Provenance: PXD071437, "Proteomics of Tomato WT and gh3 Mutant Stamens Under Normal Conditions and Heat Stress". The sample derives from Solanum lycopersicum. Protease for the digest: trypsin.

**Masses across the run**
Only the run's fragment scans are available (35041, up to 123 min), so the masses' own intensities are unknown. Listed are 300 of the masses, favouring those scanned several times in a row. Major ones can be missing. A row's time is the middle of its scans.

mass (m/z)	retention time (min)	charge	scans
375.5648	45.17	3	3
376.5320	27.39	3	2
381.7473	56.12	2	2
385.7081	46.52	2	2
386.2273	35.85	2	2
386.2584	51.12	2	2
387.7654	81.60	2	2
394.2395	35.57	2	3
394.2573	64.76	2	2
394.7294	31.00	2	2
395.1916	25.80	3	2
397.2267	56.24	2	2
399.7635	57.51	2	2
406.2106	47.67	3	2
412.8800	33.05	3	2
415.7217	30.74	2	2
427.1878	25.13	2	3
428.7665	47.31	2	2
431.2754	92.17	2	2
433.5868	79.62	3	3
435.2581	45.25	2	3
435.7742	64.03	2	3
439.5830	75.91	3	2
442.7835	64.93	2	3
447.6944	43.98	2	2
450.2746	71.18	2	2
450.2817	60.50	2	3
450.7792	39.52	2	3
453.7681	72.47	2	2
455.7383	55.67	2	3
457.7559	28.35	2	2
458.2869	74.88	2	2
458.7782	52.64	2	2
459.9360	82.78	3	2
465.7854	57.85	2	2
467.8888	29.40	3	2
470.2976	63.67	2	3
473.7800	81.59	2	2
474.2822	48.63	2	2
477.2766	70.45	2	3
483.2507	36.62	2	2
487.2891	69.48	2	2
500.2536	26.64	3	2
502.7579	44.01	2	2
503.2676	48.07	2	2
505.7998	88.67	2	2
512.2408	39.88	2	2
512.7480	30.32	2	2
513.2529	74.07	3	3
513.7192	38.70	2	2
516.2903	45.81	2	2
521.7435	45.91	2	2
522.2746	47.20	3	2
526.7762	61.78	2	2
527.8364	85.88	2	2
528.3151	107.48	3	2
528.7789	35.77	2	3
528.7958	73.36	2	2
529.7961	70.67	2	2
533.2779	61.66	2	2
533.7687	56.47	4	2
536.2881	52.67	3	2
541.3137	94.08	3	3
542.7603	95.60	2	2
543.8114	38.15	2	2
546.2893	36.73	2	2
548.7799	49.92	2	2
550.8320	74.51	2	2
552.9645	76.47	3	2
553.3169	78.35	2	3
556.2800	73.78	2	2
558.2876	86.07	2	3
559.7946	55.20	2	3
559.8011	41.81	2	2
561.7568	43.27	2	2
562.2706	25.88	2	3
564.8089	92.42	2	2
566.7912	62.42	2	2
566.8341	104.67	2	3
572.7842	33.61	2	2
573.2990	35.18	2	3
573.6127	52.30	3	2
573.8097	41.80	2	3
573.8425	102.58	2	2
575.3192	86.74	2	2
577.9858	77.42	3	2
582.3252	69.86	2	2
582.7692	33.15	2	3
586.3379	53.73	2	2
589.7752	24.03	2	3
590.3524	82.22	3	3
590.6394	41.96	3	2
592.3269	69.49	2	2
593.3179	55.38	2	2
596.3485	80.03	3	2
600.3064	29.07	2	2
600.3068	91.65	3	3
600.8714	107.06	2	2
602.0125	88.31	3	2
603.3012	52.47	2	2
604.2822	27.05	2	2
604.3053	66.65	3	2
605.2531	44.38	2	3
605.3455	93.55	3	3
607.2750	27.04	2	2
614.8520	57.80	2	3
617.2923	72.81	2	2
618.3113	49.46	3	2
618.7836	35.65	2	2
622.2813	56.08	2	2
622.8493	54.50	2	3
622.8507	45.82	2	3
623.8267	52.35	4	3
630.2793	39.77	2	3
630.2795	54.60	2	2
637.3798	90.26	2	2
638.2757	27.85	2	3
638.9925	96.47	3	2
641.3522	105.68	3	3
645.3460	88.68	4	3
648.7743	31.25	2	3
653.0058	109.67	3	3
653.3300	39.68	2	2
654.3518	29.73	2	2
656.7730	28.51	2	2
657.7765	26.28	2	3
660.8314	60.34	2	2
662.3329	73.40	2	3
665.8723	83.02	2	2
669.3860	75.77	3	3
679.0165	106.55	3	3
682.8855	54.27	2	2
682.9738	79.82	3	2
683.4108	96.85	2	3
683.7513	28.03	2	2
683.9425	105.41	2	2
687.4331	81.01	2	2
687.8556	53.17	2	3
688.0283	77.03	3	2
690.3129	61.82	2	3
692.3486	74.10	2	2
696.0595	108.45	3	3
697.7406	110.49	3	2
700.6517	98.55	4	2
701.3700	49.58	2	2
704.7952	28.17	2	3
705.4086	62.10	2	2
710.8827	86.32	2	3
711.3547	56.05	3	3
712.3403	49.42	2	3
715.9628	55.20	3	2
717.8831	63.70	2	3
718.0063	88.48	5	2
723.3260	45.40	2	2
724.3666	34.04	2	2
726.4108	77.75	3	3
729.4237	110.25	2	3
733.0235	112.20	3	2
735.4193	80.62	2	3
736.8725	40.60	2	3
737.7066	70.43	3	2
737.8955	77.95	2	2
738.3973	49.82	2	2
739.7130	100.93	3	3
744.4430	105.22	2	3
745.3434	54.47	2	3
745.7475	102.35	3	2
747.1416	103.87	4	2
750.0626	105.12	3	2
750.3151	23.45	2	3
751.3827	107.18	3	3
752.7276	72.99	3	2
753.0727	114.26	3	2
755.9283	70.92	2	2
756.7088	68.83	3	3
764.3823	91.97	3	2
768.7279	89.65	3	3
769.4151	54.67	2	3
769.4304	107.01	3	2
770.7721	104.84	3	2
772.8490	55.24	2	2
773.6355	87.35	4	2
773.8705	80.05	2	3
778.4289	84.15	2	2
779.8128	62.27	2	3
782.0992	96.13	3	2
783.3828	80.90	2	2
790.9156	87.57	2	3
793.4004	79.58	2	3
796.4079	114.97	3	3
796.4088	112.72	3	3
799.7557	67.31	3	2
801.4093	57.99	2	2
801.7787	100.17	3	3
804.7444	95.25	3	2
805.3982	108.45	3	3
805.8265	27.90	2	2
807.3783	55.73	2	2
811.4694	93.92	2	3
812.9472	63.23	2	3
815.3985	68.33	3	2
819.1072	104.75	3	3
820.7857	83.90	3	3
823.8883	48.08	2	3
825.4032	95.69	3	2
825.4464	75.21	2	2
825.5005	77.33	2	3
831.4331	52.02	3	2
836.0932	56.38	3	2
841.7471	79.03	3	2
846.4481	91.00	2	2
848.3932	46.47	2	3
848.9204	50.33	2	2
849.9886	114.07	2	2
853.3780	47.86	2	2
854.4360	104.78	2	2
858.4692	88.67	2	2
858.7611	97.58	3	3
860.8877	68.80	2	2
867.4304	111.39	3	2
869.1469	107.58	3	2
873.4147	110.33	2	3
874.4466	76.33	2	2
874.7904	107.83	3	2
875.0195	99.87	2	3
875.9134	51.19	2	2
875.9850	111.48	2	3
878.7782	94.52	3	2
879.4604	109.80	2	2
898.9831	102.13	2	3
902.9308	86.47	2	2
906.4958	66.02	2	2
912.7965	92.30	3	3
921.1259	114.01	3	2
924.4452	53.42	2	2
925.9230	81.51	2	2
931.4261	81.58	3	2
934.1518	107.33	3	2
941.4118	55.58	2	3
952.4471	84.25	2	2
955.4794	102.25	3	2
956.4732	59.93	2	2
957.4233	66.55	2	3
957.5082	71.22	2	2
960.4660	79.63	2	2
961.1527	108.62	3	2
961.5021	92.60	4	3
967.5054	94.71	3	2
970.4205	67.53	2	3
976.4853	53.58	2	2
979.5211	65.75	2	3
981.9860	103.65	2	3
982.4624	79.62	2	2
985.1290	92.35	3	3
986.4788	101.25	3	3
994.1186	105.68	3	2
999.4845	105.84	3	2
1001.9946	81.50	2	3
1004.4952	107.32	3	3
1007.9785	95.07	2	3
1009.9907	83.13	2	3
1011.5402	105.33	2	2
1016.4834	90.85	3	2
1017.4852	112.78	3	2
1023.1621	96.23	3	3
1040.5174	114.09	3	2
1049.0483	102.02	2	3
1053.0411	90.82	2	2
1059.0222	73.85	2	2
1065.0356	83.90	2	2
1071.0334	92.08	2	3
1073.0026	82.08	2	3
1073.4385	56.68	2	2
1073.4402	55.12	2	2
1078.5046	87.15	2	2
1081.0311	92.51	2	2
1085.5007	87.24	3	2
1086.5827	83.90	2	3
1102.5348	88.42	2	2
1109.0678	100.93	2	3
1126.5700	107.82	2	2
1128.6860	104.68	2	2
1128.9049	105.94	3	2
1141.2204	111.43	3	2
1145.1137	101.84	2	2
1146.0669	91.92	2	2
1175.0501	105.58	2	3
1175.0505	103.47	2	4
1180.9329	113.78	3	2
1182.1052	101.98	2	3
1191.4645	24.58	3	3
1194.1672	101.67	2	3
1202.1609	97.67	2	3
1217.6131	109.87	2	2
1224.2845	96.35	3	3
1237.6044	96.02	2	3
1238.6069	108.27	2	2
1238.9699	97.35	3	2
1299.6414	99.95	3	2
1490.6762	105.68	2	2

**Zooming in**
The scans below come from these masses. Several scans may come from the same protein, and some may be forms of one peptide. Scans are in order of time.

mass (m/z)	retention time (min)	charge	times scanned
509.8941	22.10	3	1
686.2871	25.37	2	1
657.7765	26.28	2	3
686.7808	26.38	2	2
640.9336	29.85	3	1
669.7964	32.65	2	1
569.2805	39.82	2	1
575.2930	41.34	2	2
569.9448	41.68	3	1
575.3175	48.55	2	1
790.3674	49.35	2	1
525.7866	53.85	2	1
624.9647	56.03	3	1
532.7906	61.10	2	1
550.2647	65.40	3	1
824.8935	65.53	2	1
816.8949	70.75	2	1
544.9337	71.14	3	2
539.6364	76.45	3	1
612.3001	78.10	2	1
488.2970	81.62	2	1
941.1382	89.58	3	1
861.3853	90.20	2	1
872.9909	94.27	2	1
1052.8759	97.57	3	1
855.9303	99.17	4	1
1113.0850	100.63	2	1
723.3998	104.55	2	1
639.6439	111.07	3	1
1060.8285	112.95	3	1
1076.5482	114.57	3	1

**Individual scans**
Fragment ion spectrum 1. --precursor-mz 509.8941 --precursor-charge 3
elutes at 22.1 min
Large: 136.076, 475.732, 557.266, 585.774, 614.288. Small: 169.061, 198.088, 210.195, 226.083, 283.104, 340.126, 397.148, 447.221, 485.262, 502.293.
Assigned peaks: 502.293 y5; 447.221 y10++; 475.732 y11++; 557.266 y12++; 585.774 y13++; 614.288 y14++; 485.262 y5-NH3; 169.061 b2-H2O; 226.083 b3-H2O; 283.104 b4-H2O; 340.126 b5-H2O; 397.148 b6-H2O; 136.076 imm(Y)
First choice: EGGGGGYGGGGGYGGGRR - 0.90

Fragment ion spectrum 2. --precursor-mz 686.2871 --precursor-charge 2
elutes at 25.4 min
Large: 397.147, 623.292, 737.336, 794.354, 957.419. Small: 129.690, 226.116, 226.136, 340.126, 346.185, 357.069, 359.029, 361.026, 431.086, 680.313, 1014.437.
Assigned peaks: 346.185 y4; 623.292 y7; 680.313 y8; 737.336 y9; 794.354 y10; 957.419 y11; 1014.437 y12; 340.126 b5-H2O; 397.147 b6-H2O
First choice: EGGGGGYGGGGGYGGGR - 0.90

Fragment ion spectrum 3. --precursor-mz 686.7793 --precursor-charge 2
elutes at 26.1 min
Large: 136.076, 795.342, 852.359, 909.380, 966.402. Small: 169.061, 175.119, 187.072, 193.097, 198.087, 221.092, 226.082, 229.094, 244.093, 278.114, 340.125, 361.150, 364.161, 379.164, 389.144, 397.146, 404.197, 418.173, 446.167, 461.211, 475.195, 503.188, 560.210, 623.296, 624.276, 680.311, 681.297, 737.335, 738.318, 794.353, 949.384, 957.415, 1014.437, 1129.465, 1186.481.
Assigned peaks: 175.119 y1; 461.211 y5; 624.276 y6; 681.297 y7; 738.318 y8; 795.342 y9; 852.359 y10; 909.380 y11; 966.402 y12; 1129.465 y13; 1186.481 y14; 187.072 b2; 244.093 b3; 361.150 y8-NH3++; 418.173 y10-NH3++; 949.384 y12-NH3; 475.195 y12-NH3++; 169.061 b2-H2O; 226.082 b3-H2O; 389.144 b4-H2O; 446.167 b5-H2O; 503.188 b6-H2O; 560.210 b7-H2O; 193.097 int. GY-CO; 221.092 int. GY; 229.094 int. GGGG; 278.114 int. GGY; 136.076 imm(Y)
First choice: EGGYGGGGGGYGGGDR - 0.99

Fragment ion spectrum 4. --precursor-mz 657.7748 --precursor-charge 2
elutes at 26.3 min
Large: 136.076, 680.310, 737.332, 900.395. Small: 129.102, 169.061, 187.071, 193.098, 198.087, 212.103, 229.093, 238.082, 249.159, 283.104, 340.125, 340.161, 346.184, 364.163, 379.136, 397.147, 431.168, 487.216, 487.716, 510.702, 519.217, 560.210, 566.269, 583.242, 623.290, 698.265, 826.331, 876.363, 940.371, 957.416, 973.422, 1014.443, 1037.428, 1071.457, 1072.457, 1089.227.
Assigned peaks: 346.184 y4; 566.269 y6; 623.290 y7; 680.310 y8; 737.332 y9; 900.395 y10; 957.416 y11; 1014.443 y12; 1071.457 y13; 187.071 b2; 169.061 b2-H2O; 283.104 b4-H2O; 340.125 b5-H2O; 397.147 b6-H2O; 560.210 b7-H2O; 229.093 int. GGGG; 136.076 imm(Y)
First choice: EGGGGGYGGGGYGGGR - 0.99

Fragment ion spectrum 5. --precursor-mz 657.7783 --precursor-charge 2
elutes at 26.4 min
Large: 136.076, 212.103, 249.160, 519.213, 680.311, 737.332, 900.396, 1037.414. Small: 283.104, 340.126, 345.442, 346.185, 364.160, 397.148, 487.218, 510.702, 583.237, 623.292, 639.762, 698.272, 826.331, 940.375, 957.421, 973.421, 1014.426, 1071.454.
The same precursor as scan 4 and at about the same time. Shared peaks include that scan's y4, y7, y8, y9, y10, y11, y12 and y13.
Assigned peaks: 346.185 y4; 623.292 y7; 680.311 y8; 737.332 y9; 900.396 y10; 957.421 y11; 1014.426 y12; 1071.454 y13; 940.375 y11-NH3; 283.104 b4-H2O; 340.126 b5-H2O; 397.148 b6-H2O; 136.076 imm(Y)
First choice: EGGGGGYGGGGYGGGR - 0.99

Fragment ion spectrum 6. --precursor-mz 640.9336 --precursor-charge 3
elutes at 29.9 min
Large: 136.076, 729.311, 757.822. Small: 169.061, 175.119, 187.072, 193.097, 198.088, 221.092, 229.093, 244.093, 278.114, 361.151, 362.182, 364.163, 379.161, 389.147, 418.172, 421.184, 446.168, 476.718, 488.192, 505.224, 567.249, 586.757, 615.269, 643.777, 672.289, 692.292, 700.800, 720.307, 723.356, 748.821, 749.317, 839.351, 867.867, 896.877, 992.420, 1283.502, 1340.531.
Relative to scan 3, the neutral mass is about 548.23 Da heavier. Shared peaks include that scan's b2, b3 and y1.
Assigned peaks: 175.119 y1; 567.249 y4; 723.356 y5; 362.182 y5++; 476.718 y8++; 505.224 y9++; 586.757 y10++; 615.269 y11++; 643.777 y12++; 672.289 y13++; 700.800 y14++; 729.311 y15++; 757.822 y16++; 839.351 y17++; 867.867 y18++; 187.072 b2; 244.093 b3; 992.420 y9-NH3; 692.292 y14-NH3++; 720.307 y15-H2O++; 748.821 y16-H2O++; 749.317 y16-NH3++; 169.061 b2-H2O; 389.147 b4-H2O; 446.168 b5-H2O; 193.097 int. GY-CO; 221.092 int. GY; 229.093 int. GGGG; 278.114 int. YN; 136.076 imm(Y)
First choice: EGGYGGGGGGYGGGDRYNDR - 0.99

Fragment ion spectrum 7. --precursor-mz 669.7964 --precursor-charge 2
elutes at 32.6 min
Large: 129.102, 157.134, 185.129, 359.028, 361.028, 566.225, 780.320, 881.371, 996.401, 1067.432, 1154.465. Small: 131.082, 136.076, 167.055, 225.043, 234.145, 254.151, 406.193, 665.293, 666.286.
Assigned peaks: 234.145 y2; 406.193 y4; 566.225 y5; 665.293 y6; 780.320 y7; 881.371 y8; 996.401 y9; 1067.432 y10; 1154.465 y11; 185.129 b2; 129.102 y1-H2O; 254.151 b3-H2O; 157.134 a2
First choice: ALSADTDVC(+57.02)GDSK - 0.99

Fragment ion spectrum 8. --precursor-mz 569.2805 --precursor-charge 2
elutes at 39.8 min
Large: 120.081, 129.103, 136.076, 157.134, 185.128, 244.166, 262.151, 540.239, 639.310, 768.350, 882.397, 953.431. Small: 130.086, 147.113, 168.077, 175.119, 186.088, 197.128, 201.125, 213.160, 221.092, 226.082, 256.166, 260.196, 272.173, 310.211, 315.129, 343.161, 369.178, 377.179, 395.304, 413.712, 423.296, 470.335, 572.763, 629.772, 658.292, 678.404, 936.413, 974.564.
Assigned peaks: 175.119 y1; 262.151 y2; 377.179 y3; 540.239 y4; 639.310 y5; 768.350 y6; 882.397 y7; 953.431 y8; 185.128 b2; 256.166 b3; 936.413 y8-NH3; 157.134 a2; 186.088 int. AN; 315.129 int. ANE; 343.161 int. NEV; 136.076 imm(Y)
First choice: AIANEVYDSR - 0.99

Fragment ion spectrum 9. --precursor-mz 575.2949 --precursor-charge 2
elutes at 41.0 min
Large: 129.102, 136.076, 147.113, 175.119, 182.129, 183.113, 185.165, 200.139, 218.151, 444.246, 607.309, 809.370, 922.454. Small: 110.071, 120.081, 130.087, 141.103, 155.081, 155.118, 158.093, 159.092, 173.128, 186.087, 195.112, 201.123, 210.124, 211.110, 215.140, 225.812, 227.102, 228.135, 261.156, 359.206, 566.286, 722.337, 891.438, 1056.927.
Assigned peaks: 147.113 y1; 218.151 y2; 444.246 y4; 607.309 y5; 722.337 y6; 809.370 y7; 922.454 y8; 228.135 b2; 129.102 y1-H2O; 130.087 y1-NH3; 201.123 y2-NH3; 210.124 b2-H2O; 211.110 b2-NH3; 200.139 a2; 566.286 precursor-H2O++; 227.102 int. PE; 136.076 imm(Y)
First choice: QVLSDYPEAK - 0.99

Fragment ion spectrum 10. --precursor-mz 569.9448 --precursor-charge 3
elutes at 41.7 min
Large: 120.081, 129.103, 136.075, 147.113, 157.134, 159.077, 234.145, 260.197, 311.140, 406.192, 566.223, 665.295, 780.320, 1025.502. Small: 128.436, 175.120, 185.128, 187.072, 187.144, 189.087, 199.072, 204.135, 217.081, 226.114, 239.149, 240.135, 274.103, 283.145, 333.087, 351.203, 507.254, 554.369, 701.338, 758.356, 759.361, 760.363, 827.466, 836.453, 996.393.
Against scan 7, the neutral mass is about 369.23 Da heavier. Shared peaks include that scan's y2, y4, y5, y6, y7 and y9. Shifted by that mass: that scan's b2 to 554.369 (b5 here).
Assigned peaks: 147.113 y1; 234.145 y2; 406.192 y4; 566.223 y5; 665.295 y6; 780.320 y7; 996.393 y9; 554.369 b5; 827.466 b8; 129.103 y1-H2O; 239.149 b2-H2O; 240.135 b2-NH3; 120.081 b2-H2O++; 274.103 int. SAD; 333.087 int. C(+57.02)GD
First choice: KQLALSADTDVC(+57.02)GDSK - 0.99

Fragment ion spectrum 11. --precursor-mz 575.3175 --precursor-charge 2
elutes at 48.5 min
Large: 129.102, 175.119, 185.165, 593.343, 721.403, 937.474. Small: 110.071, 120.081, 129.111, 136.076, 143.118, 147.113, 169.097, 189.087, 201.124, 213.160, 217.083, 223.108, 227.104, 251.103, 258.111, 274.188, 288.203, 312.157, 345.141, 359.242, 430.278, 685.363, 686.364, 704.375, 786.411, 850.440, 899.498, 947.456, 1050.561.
Assigned peaks: 175.119 y1; 288.203 y2; 359.242 y3; 430.278 y4; 593.343 y5; 721.403 y6; 850.440 y7; 937.474 y8; 1050.561 y9; 213.160 b2; 704.375 y6-NH3; 185.165 a2; 189.087 int. SE-CO; 201.124 int. LS; 217.083 int. SE; 258.111 int. EQ; 345.141 int. SEQ; 136.076 imm(Y)
First choice: VLSEQYAAIR - 0.99

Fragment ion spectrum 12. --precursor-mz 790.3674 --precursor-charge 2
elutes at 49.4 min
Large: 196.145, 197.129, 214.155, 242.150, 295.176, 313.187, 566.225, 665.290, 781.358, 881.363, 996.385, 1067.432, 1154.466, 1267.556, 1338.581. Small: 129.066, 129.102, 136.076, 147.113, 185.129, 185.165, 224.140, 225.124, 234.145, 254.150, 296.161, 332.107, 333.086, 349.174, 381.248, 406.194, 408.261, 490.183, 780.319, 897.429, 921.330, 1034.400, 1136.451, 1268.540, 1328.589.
Against scan 10, the neutral mass is about 128.09 Da lighter. The peaks in common include that scan's y1, y2, y4, y5, y6, y7 and y9.
Assigned peaks: 147.113 y1; 234.145 y2; 349.174 y3; 406.194 y4; 566.225 y5; 665.290 y6; 780.319 y7; 881.363 y8; 996.385 y9; 1067.432 y10; 1154.466 y11; 1267.556 y12; 1338.581 y13; 242.150 b2; 313.187 b3; 129.102 y1-H2O; 490.183 y9-NH3++; 1136.451 y11-H2O; 224.140 b2-H2O; 225.124 b2-NH3; 295.176 b3-H2O; 296.161 b3-NH3; 408.261 b4-H2O; 897.429 b9-H2O; 1328.589 b13-H2O; 214.155 a2; 781.358 precursor-H2O++; 185.129 int. LA; 332.107 int. DTD; 333.086 int. C(+57.02)GD
First choice: QLALSADTDVC(+57.02)GDSK - 0.99

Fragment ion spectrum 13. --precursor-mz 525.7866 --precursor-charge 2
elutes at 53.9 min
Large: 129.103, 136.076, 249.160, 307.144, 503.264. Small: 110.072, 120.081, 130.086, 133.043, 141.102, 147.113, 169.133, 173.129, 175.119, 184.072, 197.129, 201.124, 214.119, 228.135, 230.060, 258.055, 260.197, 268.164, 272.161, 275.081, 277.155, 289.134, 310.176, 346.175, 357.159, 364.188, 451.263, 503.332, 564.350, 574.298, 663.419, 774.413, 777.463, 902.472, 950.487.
Assigned peaks: 147.113 y1; 307.144 y2; 503.264 y4; 574.298 y5; 774.413 y7; 277.155 b2; 364.188 b3; 129.103 y1-H2O; 130.086 y1-NH3; 289.134 y2-H2O; 346.175 b3-H2O; 249.160 a2; 169.133 int. PV-CO; 173.129 int. SL-CO; 197.129 int. PV; 201.124 int. SL; 268.164 int. APV; 272.161 int. SLA; 357.159 int. PVC(+57.02); 133.043 imm(C(cam)); 136.076 imm(Y)
First choice: LYSLAPVC(+57.02)K - 0.99
Another precursor seems to contribute: C(+57.02)NNVLYLR, 2+, precursor 526.27. Ions: 175.119 y1; 275.081 b2; 451.263 y3; 564.350 y4; 663.419 y5; 777.463 y6

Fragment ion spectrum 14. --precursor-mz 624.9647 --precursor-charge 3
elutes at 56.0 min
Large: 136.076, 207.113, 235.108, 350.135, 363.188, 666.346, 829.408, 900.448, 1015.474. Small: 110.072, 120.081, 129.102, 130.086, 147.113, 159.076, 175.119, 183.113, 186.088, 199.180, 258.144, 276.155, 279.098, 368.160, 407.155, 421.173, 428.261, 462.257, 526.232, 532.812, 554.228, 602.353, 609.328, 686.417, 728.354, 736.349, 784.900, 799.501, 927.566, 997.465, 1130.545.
Assigned peaks: no assignments
First choice: unknown

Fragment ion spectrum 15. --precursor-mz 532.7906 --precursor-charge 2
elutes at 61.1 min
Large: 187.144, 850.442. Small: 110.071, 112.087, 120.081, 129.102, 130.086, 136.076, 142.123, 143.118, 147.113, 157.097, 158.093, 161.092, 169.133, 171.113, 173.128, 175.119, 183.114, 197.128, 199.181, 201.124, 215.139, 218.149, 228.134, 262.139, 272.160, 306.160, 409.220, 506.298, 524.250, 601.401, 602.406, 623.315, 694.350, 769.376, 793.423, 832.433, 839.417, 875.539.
Assigned peaks: 175.119 y1; 409.220 y3; 524.250 y4; 623.315 y5; 694.350 y6; 793.423 y7; 850.442 y8; 215.139 b2; 272.160 b3; 158.093 y1-NH3; 832.433 y8-H2O; 197.128 b2-H2O; 187.144 a2; 129.102 int. GV-CO; 143.118 int. IG-CO; 157.097 int. GV; 171.113 int. IG; 228.134 int. GVA; 112.087 imm(R-NH3); 120.081 imm(F)
First choice: TIGVAVDFSR - 0.99

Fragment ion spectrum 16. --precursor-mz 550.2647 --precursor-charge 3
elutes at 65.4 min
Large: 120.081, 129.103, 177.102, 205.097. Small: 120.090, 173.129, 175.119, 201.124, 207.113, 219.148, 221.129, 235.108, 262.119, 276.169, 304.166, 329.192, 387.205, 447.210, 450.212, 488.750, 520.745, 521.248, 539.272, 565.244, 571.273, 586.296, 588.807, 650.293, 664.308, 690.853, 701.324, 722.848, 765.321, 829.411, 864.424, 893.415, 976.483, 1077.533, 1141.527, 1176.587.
Assigned peaks: 175.119 y1; 521.248 y4; 650.293 y5; 765.321 y6; 893.415 y7; 447.210 y7++; 520.745 y8++; 1141.527 y9; 571.273 y9++; 722.848 y12++; 205.097 b2; 262.119 b3; 329.192 y3-CH4SO; 586.296 y5-CH4SO; 701.324 y6-CH4SO; 829.411 y7-CH4SO; 976.483 y8-CH4SO; 488.750 y8-CH4SO++; 1077.533 y9-CH4SO; 539.272 y9-CH4SO++; 690.853 y12-CH4SO++; 177.102 a2; 173.129 int. VT-CO; 201.124 int. VT; 276.169 int. FK; 304.166 int. GFV; 120.081 imm(F)
First choice: GFGFVTFKDEQAM(+15.99)R - 0.99

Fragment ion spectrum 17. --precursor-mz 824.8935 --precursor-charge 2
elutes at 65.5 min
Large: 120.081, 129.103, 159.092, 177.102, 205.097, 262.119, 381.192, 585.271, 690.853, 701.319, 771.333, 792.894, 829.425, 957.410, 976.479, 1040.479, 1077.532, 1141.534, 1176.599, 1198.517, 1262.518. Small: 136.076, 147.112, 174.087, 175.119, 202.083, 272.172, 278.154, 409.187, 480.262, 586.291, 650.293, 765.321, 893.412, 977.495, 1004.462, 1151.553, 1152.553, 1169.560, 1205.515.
Same neutral mass as scan 16, at another charge and at about the same time. Recurring here: that scan's b2, b3, y1, y5, y6, y7 and y9.
Assigned peaks: 175.119 y1; 650.293 y5; 765.321 y6; 893.412 y7; 1040.479 y8; 1141.534 y9; 205.097 b2; 262.119 b3; 409.187 b4; 586.291 y5-CH4SO; 701.319 y6-CH4SO; 976.479 y8-CH4SO; 1077.532 y9-CH4SO; 1176.599 y10-CH4SO; 177.102 a2; 381.192 a4; 792.894 precursor-CH4SO++; 120.081 imm(F)
First choice: GFGFVTFKDEQAM(+15.99)R - 0.99
Another precursor seems to contribute: NSWGTM(+15.99)WGESGYMK, 2+, precursor 825.34. Ions: 147.112 y1; 202.083 b2; 278.154 y2; 585.271 y5; 771.333 y7; 957.410 y8; 1262.518 y11

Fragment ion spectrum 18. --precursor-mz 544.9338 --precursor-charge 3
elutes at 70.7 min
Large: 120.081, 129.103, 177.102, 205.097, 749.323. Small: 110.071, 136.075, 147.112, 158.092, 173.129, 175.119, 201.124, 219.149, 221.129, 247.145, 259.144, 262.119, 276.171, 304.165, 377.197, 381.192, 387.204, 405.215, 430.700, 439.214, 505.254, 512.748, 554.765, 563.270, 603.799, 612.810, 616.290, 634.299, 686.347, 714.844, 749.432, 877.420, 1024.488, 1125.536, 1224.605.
Against scan 16, this peptide measures about 15.99 Da lighter. Shared peaks include that scan's b2, b3 and y1. Moved by the same mass, divided by the ion's charge: that scan's y4 to 505.254, y5 to 634.299, y6 to 749.323, y7 to 877.420, y7++ to 439.214.
Assigned peaks: 175.119 y1; 377.197 y3; 505.254 y4; 634.299 y5; 749.323 y6; 877.420 y7; 439.214 y7++; 1024.488 y8; 512.748 y8++; 1125.536 y9; 563.270 y9++; 1224.605 y10; 612.810 y10++; 714.844 y12++; 205.097 b2; 262.119 b3; 158.092 y1-NH3; 616.290 y5-H2O; 430.700 y7-NH3++; 603.799 y10-H2O++; 177.102 a2; 173.129 int. VT-CO; 201.124 int. VT; 219.149 int. FV-CO; 247.145 int. FV; 276.171 int. FK; 304.165 int. GFV; 405.215 int. GFVT; 120.081 imm(F)
First choice: GFGFVTFKDEQAMR - 0.99

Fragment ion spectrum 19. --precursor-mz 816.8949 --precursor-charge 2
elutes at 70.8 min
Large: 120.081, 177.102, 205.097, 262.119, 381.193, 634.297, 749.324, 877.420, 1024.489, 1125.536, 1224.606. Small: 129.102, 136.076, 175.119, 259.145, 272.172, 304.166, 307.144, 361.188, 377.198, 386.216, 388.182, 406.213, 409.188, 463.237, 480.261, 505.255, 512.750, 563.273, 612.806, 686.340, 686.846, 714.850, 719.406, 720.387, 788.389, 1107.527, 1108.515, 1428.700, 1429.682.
Same neutral mass as scan 18, at another charge and at about the same time. The peaks in common include that scan's y7, y8, y8++, y9, y9++, y10, y10++ and y12++.
Assigned peaks: 175.119 y1; 377.198 y3; 505.255 y4; 634.297 y5; 749.324 y6; 877.420 y7; 1024.489 y8; 512.750 y8++; 1125.536 y9; 563.273 y9++; 1224.606 y10; 612.806 y10++; 686.340 y11++; 1428.700 y12; 714.850 y12++; 788.389 y13++; 205.097 b2; 262.119 b3; 409.188 b4; 1107.527 y9-H2O; 1108.515 y9-NH3; 177.102 a2; 381.193 a4; 304.166 int. GFV; 120.081 imm(F); 686.846 y11++ 13C
First choice: GFGFVTFKDEQAMR - 0.99

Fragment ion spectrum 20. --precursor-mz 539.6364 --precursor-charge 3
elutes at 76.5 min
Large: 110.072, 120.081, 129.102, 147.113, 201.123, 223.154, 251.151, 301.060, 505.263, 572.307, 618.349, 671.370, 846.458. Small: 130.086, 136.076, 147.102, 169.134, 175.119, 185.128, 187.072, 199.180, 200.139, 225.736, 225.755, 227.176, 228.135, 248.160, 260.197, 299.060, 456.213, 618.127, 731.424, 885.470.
Assigned peaks: 147.113 y1; 248.160 y2; 505.263 y5; 618.349 y6; 731.424 y7; 846.458 y8; 572.307 b5; 671.370 b6; 885.470 b8; 129.102 y1-H2O; 130.086 y1-NH3
First choice: KTDVQVVDLLDAATK via the M+1 peak - 0.99

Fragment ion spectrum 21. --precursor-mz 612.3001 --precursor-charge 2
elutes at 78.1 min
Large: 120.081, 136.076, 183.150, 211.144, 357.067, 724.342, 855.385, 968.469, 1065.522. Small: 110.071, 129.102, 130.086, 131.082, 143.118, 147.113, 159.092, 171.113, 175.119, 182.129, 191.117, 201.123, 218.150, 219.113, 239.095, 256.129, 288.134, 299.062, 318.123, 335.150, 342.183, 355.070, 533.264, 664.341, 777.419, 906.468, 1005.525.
Assigned peaks: 175.119 y1; 335.150 y2; 724.342 y5; 855.385 y6; 968.469 y7; 1065.522 y8; 533.264 y8++; 256.129 b3; 318.123 y2-NH3; 131.082 a2; 183.150 int. PL-CO; 211.144 int. PL; 342.183 int. PLM; 120.081 imm(F)
First choice: SAPLMLFEC(+57.02)R - 0.99

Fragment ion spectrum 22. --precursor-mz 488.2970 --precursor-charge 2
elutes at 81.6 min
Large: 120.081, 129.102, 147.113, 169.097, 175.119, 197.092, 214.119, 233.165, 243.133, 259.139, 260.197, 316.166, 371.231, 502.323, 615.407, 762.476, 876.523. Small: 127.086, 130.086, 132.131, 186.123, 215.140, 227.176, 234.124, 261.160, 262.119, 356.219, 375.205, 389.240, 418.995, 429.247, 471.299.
Assigned peaks: 147.113 y1; 260.197 y2; 389.240 y3; 502.323 y4; 615.407 y5; 762.476 y6; 876.523 y7; 214.119 b2; 129.102 y1-H2O; 130.086 y1-NH3; 371.231 y3-H2O; 197.092 b2-NH3; 186.123 a2; 215.140 int. LE-CO; 227.176 int. LL; 233.165 int. FL-CO; 234.124 int. NF-CO; 243.133 int. LE; 261.160 int. FL; 262.119 int. NF; 356.219 int. LLE; 375.205 int. NFL; 120.081 imm(F)
First choice: VNFLLEIK - 0.99

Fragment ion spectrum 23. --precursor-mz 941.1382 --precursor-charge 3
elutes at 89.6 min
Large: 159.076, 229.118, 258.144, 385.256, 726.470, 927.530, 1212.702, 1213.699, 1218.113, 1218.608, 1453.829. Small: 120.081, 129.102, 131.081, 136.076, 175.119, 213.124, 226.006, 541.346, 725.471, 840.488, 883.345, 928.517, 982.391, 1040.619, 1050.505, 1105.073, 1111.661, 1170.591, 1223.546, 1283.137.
Assigned peaks: 175.119 y1; 385.256 y3; 541.346 y5; 725.471 y7; 840.488 y8; 927.530 y9; 1040.619 y10; 1111.661 y11; 1212.702 y12; 1453.829 y14; 1218.113 y23++; 159.076 b2; 258.144 b3; 131.081 a2; 229.118 int. VE; 1213.699 y12 13C; 1218.608 y23++ 13C
First choice: SAVEPMGEESDHVQITALSDALGVPIR - 0.99

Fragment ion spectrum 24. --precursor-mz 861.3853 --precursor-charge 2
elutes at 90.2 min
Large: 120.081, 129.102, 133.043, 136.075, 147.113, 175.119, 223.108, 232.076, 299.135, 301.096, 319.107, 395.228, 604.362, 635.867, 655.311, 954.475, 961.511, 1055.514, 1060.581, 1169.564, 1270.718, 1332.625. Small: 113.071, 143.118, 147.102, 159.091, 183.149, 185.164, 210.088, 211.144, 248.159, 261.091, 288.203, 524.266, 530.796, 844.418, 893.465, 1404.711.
Assigned peaks: 147.113 y1; 248.159 y2; 395.228 y3; 524.266 y4; 655.311 y5; 954.475 y7; 1055.514 y8; 1169.564 y9; 1332.625 y10; 319.107 b3; 129.102 y1-H2O; 301.096 b3-H2O; 120.081 imm(F); 133.043 imm(C(cam)); 136.075 imm(Y); 159.091 imm(W)
First choice: ASC(+57.02)AYNTWIMEFTK - 0.99

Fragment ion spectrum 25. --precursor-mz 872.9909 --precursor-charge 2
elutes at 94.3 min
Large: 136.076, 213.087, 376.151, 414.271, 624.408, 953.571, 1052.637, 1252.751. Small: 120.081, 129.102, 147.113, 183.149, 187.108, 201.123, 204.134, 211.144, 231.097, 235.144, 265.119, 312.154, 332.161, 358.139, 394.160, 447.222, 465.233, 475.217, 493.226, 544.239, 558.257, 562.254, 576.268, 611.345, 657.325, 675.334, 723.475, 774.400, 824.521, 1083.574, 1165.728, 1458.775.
Assigned peaks: 147.113 y1; 204.134 y2; 414.271 y4; 624.408 y6; 723.475 y7; 824.521 y8; 953.571 y9; 1052.637 y10; 1165.728 y11; 1252.751 y12; 231.097 b2; 394.160 b3; 493.226 b4; 129.102 y1-H2O; 187.108 y2-NH3; 213.087 b2-H2O; 376.151 b3-H2O; 475.217 b4-H2O; 562.254 b5-H2O; 675.334 b6-H2O; 774.400 b7-H2O; 465.233 a4; 183.149 int. PL-CO; 201.123 int. SL; 211.144 int. PL; 265.119 int. TY; 136.076 imm(Y)
First choice: ETYVSLVETVPLPIGK - 0.99

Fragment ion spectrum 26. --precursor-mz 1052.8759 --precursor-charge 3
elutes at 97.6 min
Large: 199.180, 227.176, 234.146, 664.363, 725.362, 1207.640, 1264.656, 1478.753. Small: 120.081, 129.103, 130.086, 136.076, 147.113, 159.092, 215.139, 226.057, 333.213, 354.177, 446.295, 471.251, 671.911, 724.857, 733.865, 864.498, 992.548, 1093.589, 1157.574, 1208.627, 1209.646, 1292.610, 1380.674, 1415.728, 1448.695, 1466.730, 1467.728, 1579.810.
Assigned peaks: 147.113 y1; 234.146 y2; 333.213 y3; 446.295 y4; 664.363 y6; 864.498 y8; 992.548 y10; 1093.589 y11; 1207.640 y13; 1264.656 y14; 1478.753 y16; 227.176 b2; 471.251 b4; 1466.730 b13; 733.865 b13++; 1579.810 b14; 129.103 y1-H2O; 130.086 y1-NH3; 215.139 y4-NH3++; 1448.695 b13-H2O; 724.857 b13-H2O++; 725.362 b13-NH3++; 199.180 a2; 120.081 imm(F); 136.076 imm(Y); 1467.728 b13 13C
First choice: ILEDYKGFEGLNSIVDVGGGTGATVSMIVSK - 0.99

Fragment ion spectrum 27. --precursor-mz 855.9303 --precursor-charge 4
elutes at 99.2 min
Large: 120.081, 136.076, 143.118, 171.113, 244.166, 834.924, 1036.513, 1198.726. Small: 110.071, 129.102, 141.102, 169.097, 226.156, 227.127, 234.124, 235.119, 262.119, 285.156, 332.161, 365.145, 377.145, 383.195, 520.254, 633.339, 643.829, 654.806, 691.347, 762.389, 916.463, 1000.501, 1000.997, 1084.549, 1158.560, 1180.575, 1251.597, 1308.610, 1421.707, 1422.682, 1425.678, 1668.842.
Assigned peaks: 244.166 y2; 1036.513 y10; 643.829 y12++; 1668.842 y16; 834.924 y16++; 916.463 y17++; 1000.501 y19++; 171.113 b2; 285.156 b3; 1421.707 b13; 129.102 y1-H2O; 226.156 y2-H2O; 143.118 a2; 141.102 int. AP-CO; 169.097 int. AP; 234.124 int. NF-CO; 235.119 int. PH; 262.119 int. NF; 332.161 int. PAY; 377.145 int. NFD; 383.195 int. PGVE; 520.254 int. PGVEH; 633.339 int. PGVEHI; 110.071 imm(H); 120.081 imm(F); 136.076 imm(Y); 1000.997 y19++ 13C
First choice: GINFDLPHVIEDAPAYPGVEHIGGDMFVSVPK - 0.90

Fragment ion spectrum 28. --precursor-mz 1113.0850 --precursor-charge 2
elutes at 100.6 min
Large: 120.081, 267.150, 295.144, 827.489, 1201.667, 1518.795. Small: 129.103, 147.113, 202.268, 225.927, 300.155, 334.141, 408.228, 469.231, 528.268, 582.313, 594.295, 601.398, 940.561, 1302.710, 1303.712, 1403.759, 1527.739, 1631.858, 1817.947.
Assigned peaks: 147.113 y1; 601.398 y5; 827.489 y7; 940.561 y8; 1201.667 y11; 1302.710 y12; 1403.759 y13; 1518.795 y14; 1631.858 y15; 1817.947 y17; 295.144 b2; 408.228 b3; 594.295 b5; 129.103 y1-H2O; 267.150 a2; 300.155 int. IGE; 469.231 int. PELE; 582.313 int. PELEI; 120.081 imm(F); 1303.712 y12 13C
First choice: FFIGELDTTSSSIPELEIVK - 0.99

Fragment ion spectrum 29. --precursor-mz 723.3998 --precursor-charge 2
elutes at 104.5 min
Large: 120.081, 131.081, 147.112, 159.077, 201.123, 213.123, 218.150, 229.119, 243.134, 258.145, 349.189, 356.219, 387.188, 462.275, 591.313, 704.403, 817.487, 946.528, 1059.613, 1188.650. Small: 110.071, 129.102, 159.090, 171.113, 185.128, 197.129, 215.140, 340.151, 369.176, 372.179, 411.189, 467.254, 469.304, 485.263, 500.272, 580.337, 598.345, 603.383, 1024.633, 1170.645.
Assigned peaks: 147.112 y1; 218.150 y2; 349.189 y3; 462.275 y4; 591.313 y5; 704.403 y6; 817.487 y7; 946.528 y8; 1059.613 y9; 1188.650 y10; 159.077 b2; 258.145 b3; 387.188 b4; 500.272 b5; 129.102 y1-H2O; 201.123 y2-NH3; 1170.645 y10-H2O; 369.176 b4-H2O; 131.081 a2; 171.113 int. AV; 215.140 int. EL-CO; 229.119 int. VE; 243.134 int. EL; 356.219 int. LEL; 372.179 int. ELE; 469.304 int. LELL; 485.263 int. ELEL
First choice: SAVELELLELMAK - 0.99

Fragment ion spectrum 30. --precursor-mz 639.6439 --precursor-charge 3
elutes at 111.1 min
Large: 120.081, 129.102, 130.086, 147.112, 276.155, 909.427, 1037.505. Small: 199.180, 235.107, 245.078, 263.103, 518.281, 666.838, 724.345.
Assigned peaks: 147.112 y1; 276.155 y2; 518.281 y4; 909.427 y7; 1037.505 y8; 245.078 b2; 129.102 y1-H2O; 130.086 y1-NH3; 235.107 int. DF-CO; 263.103 int. DF; 120.081 imm(F)
First choice: EDIIDFFKDFELEEK - 0.90

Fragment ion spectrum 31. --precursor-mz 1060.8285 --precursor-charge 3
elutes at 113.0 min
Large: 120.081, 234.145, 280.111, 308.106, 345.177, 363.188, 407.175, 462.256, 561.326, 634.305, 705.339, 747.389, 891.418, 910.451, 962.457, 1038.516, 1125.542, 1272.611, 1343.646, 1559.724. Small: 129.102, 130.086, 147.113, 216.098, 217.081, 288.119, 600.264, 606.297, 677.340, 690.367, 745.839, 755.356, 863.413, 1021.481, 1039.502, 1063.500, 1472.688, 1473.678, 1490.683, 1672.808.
Assigned peaks: 147.113 y1; 234.145 y2; 363.188 y3; 462.256 y4; 561.326 y5; 690.367 y6; 747.389 y7; 910.451 y8; 1038.516 y9; 1125.542 y10; 1272.611 y11; 1343.646 y12; 1472.688 y13; 1559.724 y14; 1672.808 y15; 308.106 b2; 407.175 b3; 634.305 b6; 705.339 b7; 891.418 b8; 962.457 b9; 1063.500 b10; 129.102 y1-H2O; 130.086 y1-NH3; 345.177 y3-H2O; 1021.481 y9-NH3; 1490.683 b14-H2O; 280.111 a2; 677.340 a7; 216.098 int. SQ; 217.081 int. TD; 288.119 int. SEA; 120.081 imm(F)
First choice: C(+57.02)FVGGLAWATTDQTLSEAFSQYGEVVESK - 0.99

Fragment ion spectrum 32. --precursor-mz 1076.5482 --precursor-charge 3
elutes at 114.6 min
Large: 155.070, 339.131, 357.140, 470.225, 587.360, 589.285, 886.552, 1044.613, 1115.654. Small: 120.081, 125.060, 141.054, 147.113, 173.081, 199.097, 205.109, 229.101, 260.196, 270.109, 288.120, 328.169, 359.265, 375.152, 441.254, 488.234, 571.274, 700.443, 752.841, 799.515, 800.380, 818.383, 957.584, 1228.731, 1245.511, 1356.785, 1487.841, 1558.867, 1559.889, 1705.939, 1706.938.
Assigned peaks: 147.113 y1; 260.196 y2; 359.265 y3; 587.360 y5; 700.443 y6; 799.515 y7; 886.552 y8; 957.584 y9; 1044.613 y10; 1115.654 y11; 1228.731 y12; 1356.785 y13; 1487.841 y14; 1558.867 y15; 1705.939 y16; 288.120 b3; 375.152 b4; 488.234 b5; 589.285 b6; 818.383 b8; 270.109 b3-H2O; 357.140 b4-H2O; 470.225 b5-H2O; 571.274 b6-H2O; 800.380 b8-H2O; 1245.511 b12-NH3; 229.101 int. PM; 328.169 int. PMV; 441.254 int. VLPM; 120.081 imm(F); 1706.938 y16 13C
First choice: (+42.01)-GSTSLTQTEDEAFLFAMQLASASVLPMVLK - 0.99

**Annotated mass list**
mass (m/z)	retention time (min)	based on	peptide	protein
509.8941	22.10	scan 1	EGGGGGYGGGGGYGGGRR	RBP1
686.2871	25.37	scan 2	EGGGGGYGGGGGYGGGR	RBP1
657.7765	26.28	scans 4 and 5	EGGGGGYGGGGYGGGR	RBP1
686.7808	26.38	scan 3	EGGYGGGGGGYGGGDR	RBP1
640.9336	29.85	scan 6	EGGYGGGGGGYGGGDRYNDR	RBP1
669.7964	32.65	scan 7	ALSADTDVC(+57.02)GDSK	Acyl carrier protein (A0A3Q7GT96)
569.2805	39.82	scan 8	AIANEVYDSR	RRM domain-containing protein (A0A3Q7JNN2)
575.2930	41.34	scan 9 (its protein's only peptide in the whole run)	QVLSDYPEAK	Serine/threonine-protein phosphatase 4 regulatory subunit 2 (A0A3Q7FIB9) (rests on one peptide)
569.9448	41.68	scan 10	KQLALSADTDVC(+57.02)GDSK	Acyl carrier protein (A0A3Q7GT96)
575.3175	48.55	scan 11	VLSEQYAAIR	Ubiquitin thioesterase (A0A3Q7G380)
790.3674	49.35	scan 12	QLALSADTDVC(+57.02)GDSK	Acyl carrier protein (A0A3Q7GT96)
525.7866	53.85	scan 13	LYSLAPVC(+57.02)K	Uncharacterized protein (A0A3Q7G9H2)
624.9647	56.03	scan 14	unknown	-
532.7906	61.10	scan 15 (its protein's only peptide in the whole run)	TIGVAVDFSR	UspA domain-containing protein (A0A3Q7JH83) (rests on one peptide)
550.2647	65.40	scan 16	GFGFVTFKDEQAM(+15.99)R	RBP1
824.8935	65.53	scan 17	GFGFVTFKDEQAM(+15.99)R	RBP1
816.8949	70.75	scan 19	GFGFVTFKDEQAMR	RBP1
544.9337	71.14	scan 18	GFGFVTFKDEQAMR	RBP1
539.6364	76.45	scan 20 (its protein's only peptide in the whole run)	KTDVQVVDLLDAATK via the M+1 peak	UspA domain-containing protein (A0A3Q7JH83) (rests on one peptide)
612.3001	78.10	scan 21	SAPLMLFEC(+57.02)R	Uncharacterized protein (A0A3Q7J162)
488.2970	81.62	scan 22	VNFLLEIK	Uncharacterized protein (A0A3Q7J162)
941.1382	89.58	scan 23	SAVEPMGEESDHVQITALSDALGVPIR	Ubiquitin thioesterase (A0A3Q7G380)
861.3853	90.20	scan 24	ASC(+57.02)AYNTWIMEFTK	Uncharacterized protein (A0A3Q7G9H2)
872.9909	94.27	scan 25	ETYVSLVETVPLPIGK	Uncharacterized protein (A0A3Q7J162)
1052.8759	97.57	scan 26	ILEDYKGFEGLNSIVDVGGGTGATVSMIVSK	Uncharacterized protein (A0A3Q7G9H2)
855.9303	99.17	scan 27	GINFDLPHVIEDAPAYPGVEHIGGDMFVSVPK	Uncharacterized protein (A0A3Q7G9H2)
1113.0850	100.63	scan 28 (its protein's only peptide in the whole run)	FFIGELDTTSSSIPELEIVK	CB5-B (rests on one peptide)
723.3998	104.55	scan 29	SAVELELLELMAK	Uncharacterized protein (A0A3Q7G9H2)
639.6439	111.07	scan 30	EDIIDFFKDFELEEK	RRM domain-containing protein (A0A3Q7JNN2)
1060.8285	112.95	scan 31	C(+57.02)FVGGLAWATTDQTLSEAFSQYGEVVESK	RBP1
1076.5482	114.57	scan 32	(+42.01)-GSTSLTQTEDEAFLFAMQLASASVLPMVLK	Uncharacterized protein (A0A3Q7G9H2)

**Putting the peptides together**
- Scans 1, 2, 3, 4, 5, 6, 16, 17, 18, 19 and 31: 7 peptides of Glycine-rich RNA-binding protein (RBP1, K4B3H9). These scans cover residues 8-36, 48-61, 105-138 and 140-159 of its 175 residues.
- Scans 7, 10 and 12: 3 peptides of Acyl carrier protein (A0A3Q7GT96). These scans cover residues 138-153 of its 205 residues.
- Scans 8 and 30: 2 peptides of RRM domain-containing protein (LOC101249521, A0A3Q7JNN2). These scans cover residues 142-151 and 186-200 of its 364 residues.
- Scans 11 and 23: 2 peptides of Ubiquitin thioesterase (LOC101267016, A0A3Q7G380). These scans cover residues 78-87 and 218-244 of its 301 residues.
- Scans 13, 24, 26, 27, 29 and 32: 6 peptides of Uncharacterized protein (LOC101251452, A0A3Q7G9H2). These scans cover residues 2-44, 99-107, 185-215, 221-252 and 344-357 of its 357 residues.
- Scans 15 and 20: 2 peptides of UspA domain-containing protein (LOC101264079, A0A3Q7JH83). These scans cover residues 7-16 and 80-94 of its 166 residues.
- Scans 21, 22 and 25: 3 peptides of Uncharacterized protein (A0A3Q7J162). These scans cover residues 2-9, 47-62 and 100-109 of its 166 residues.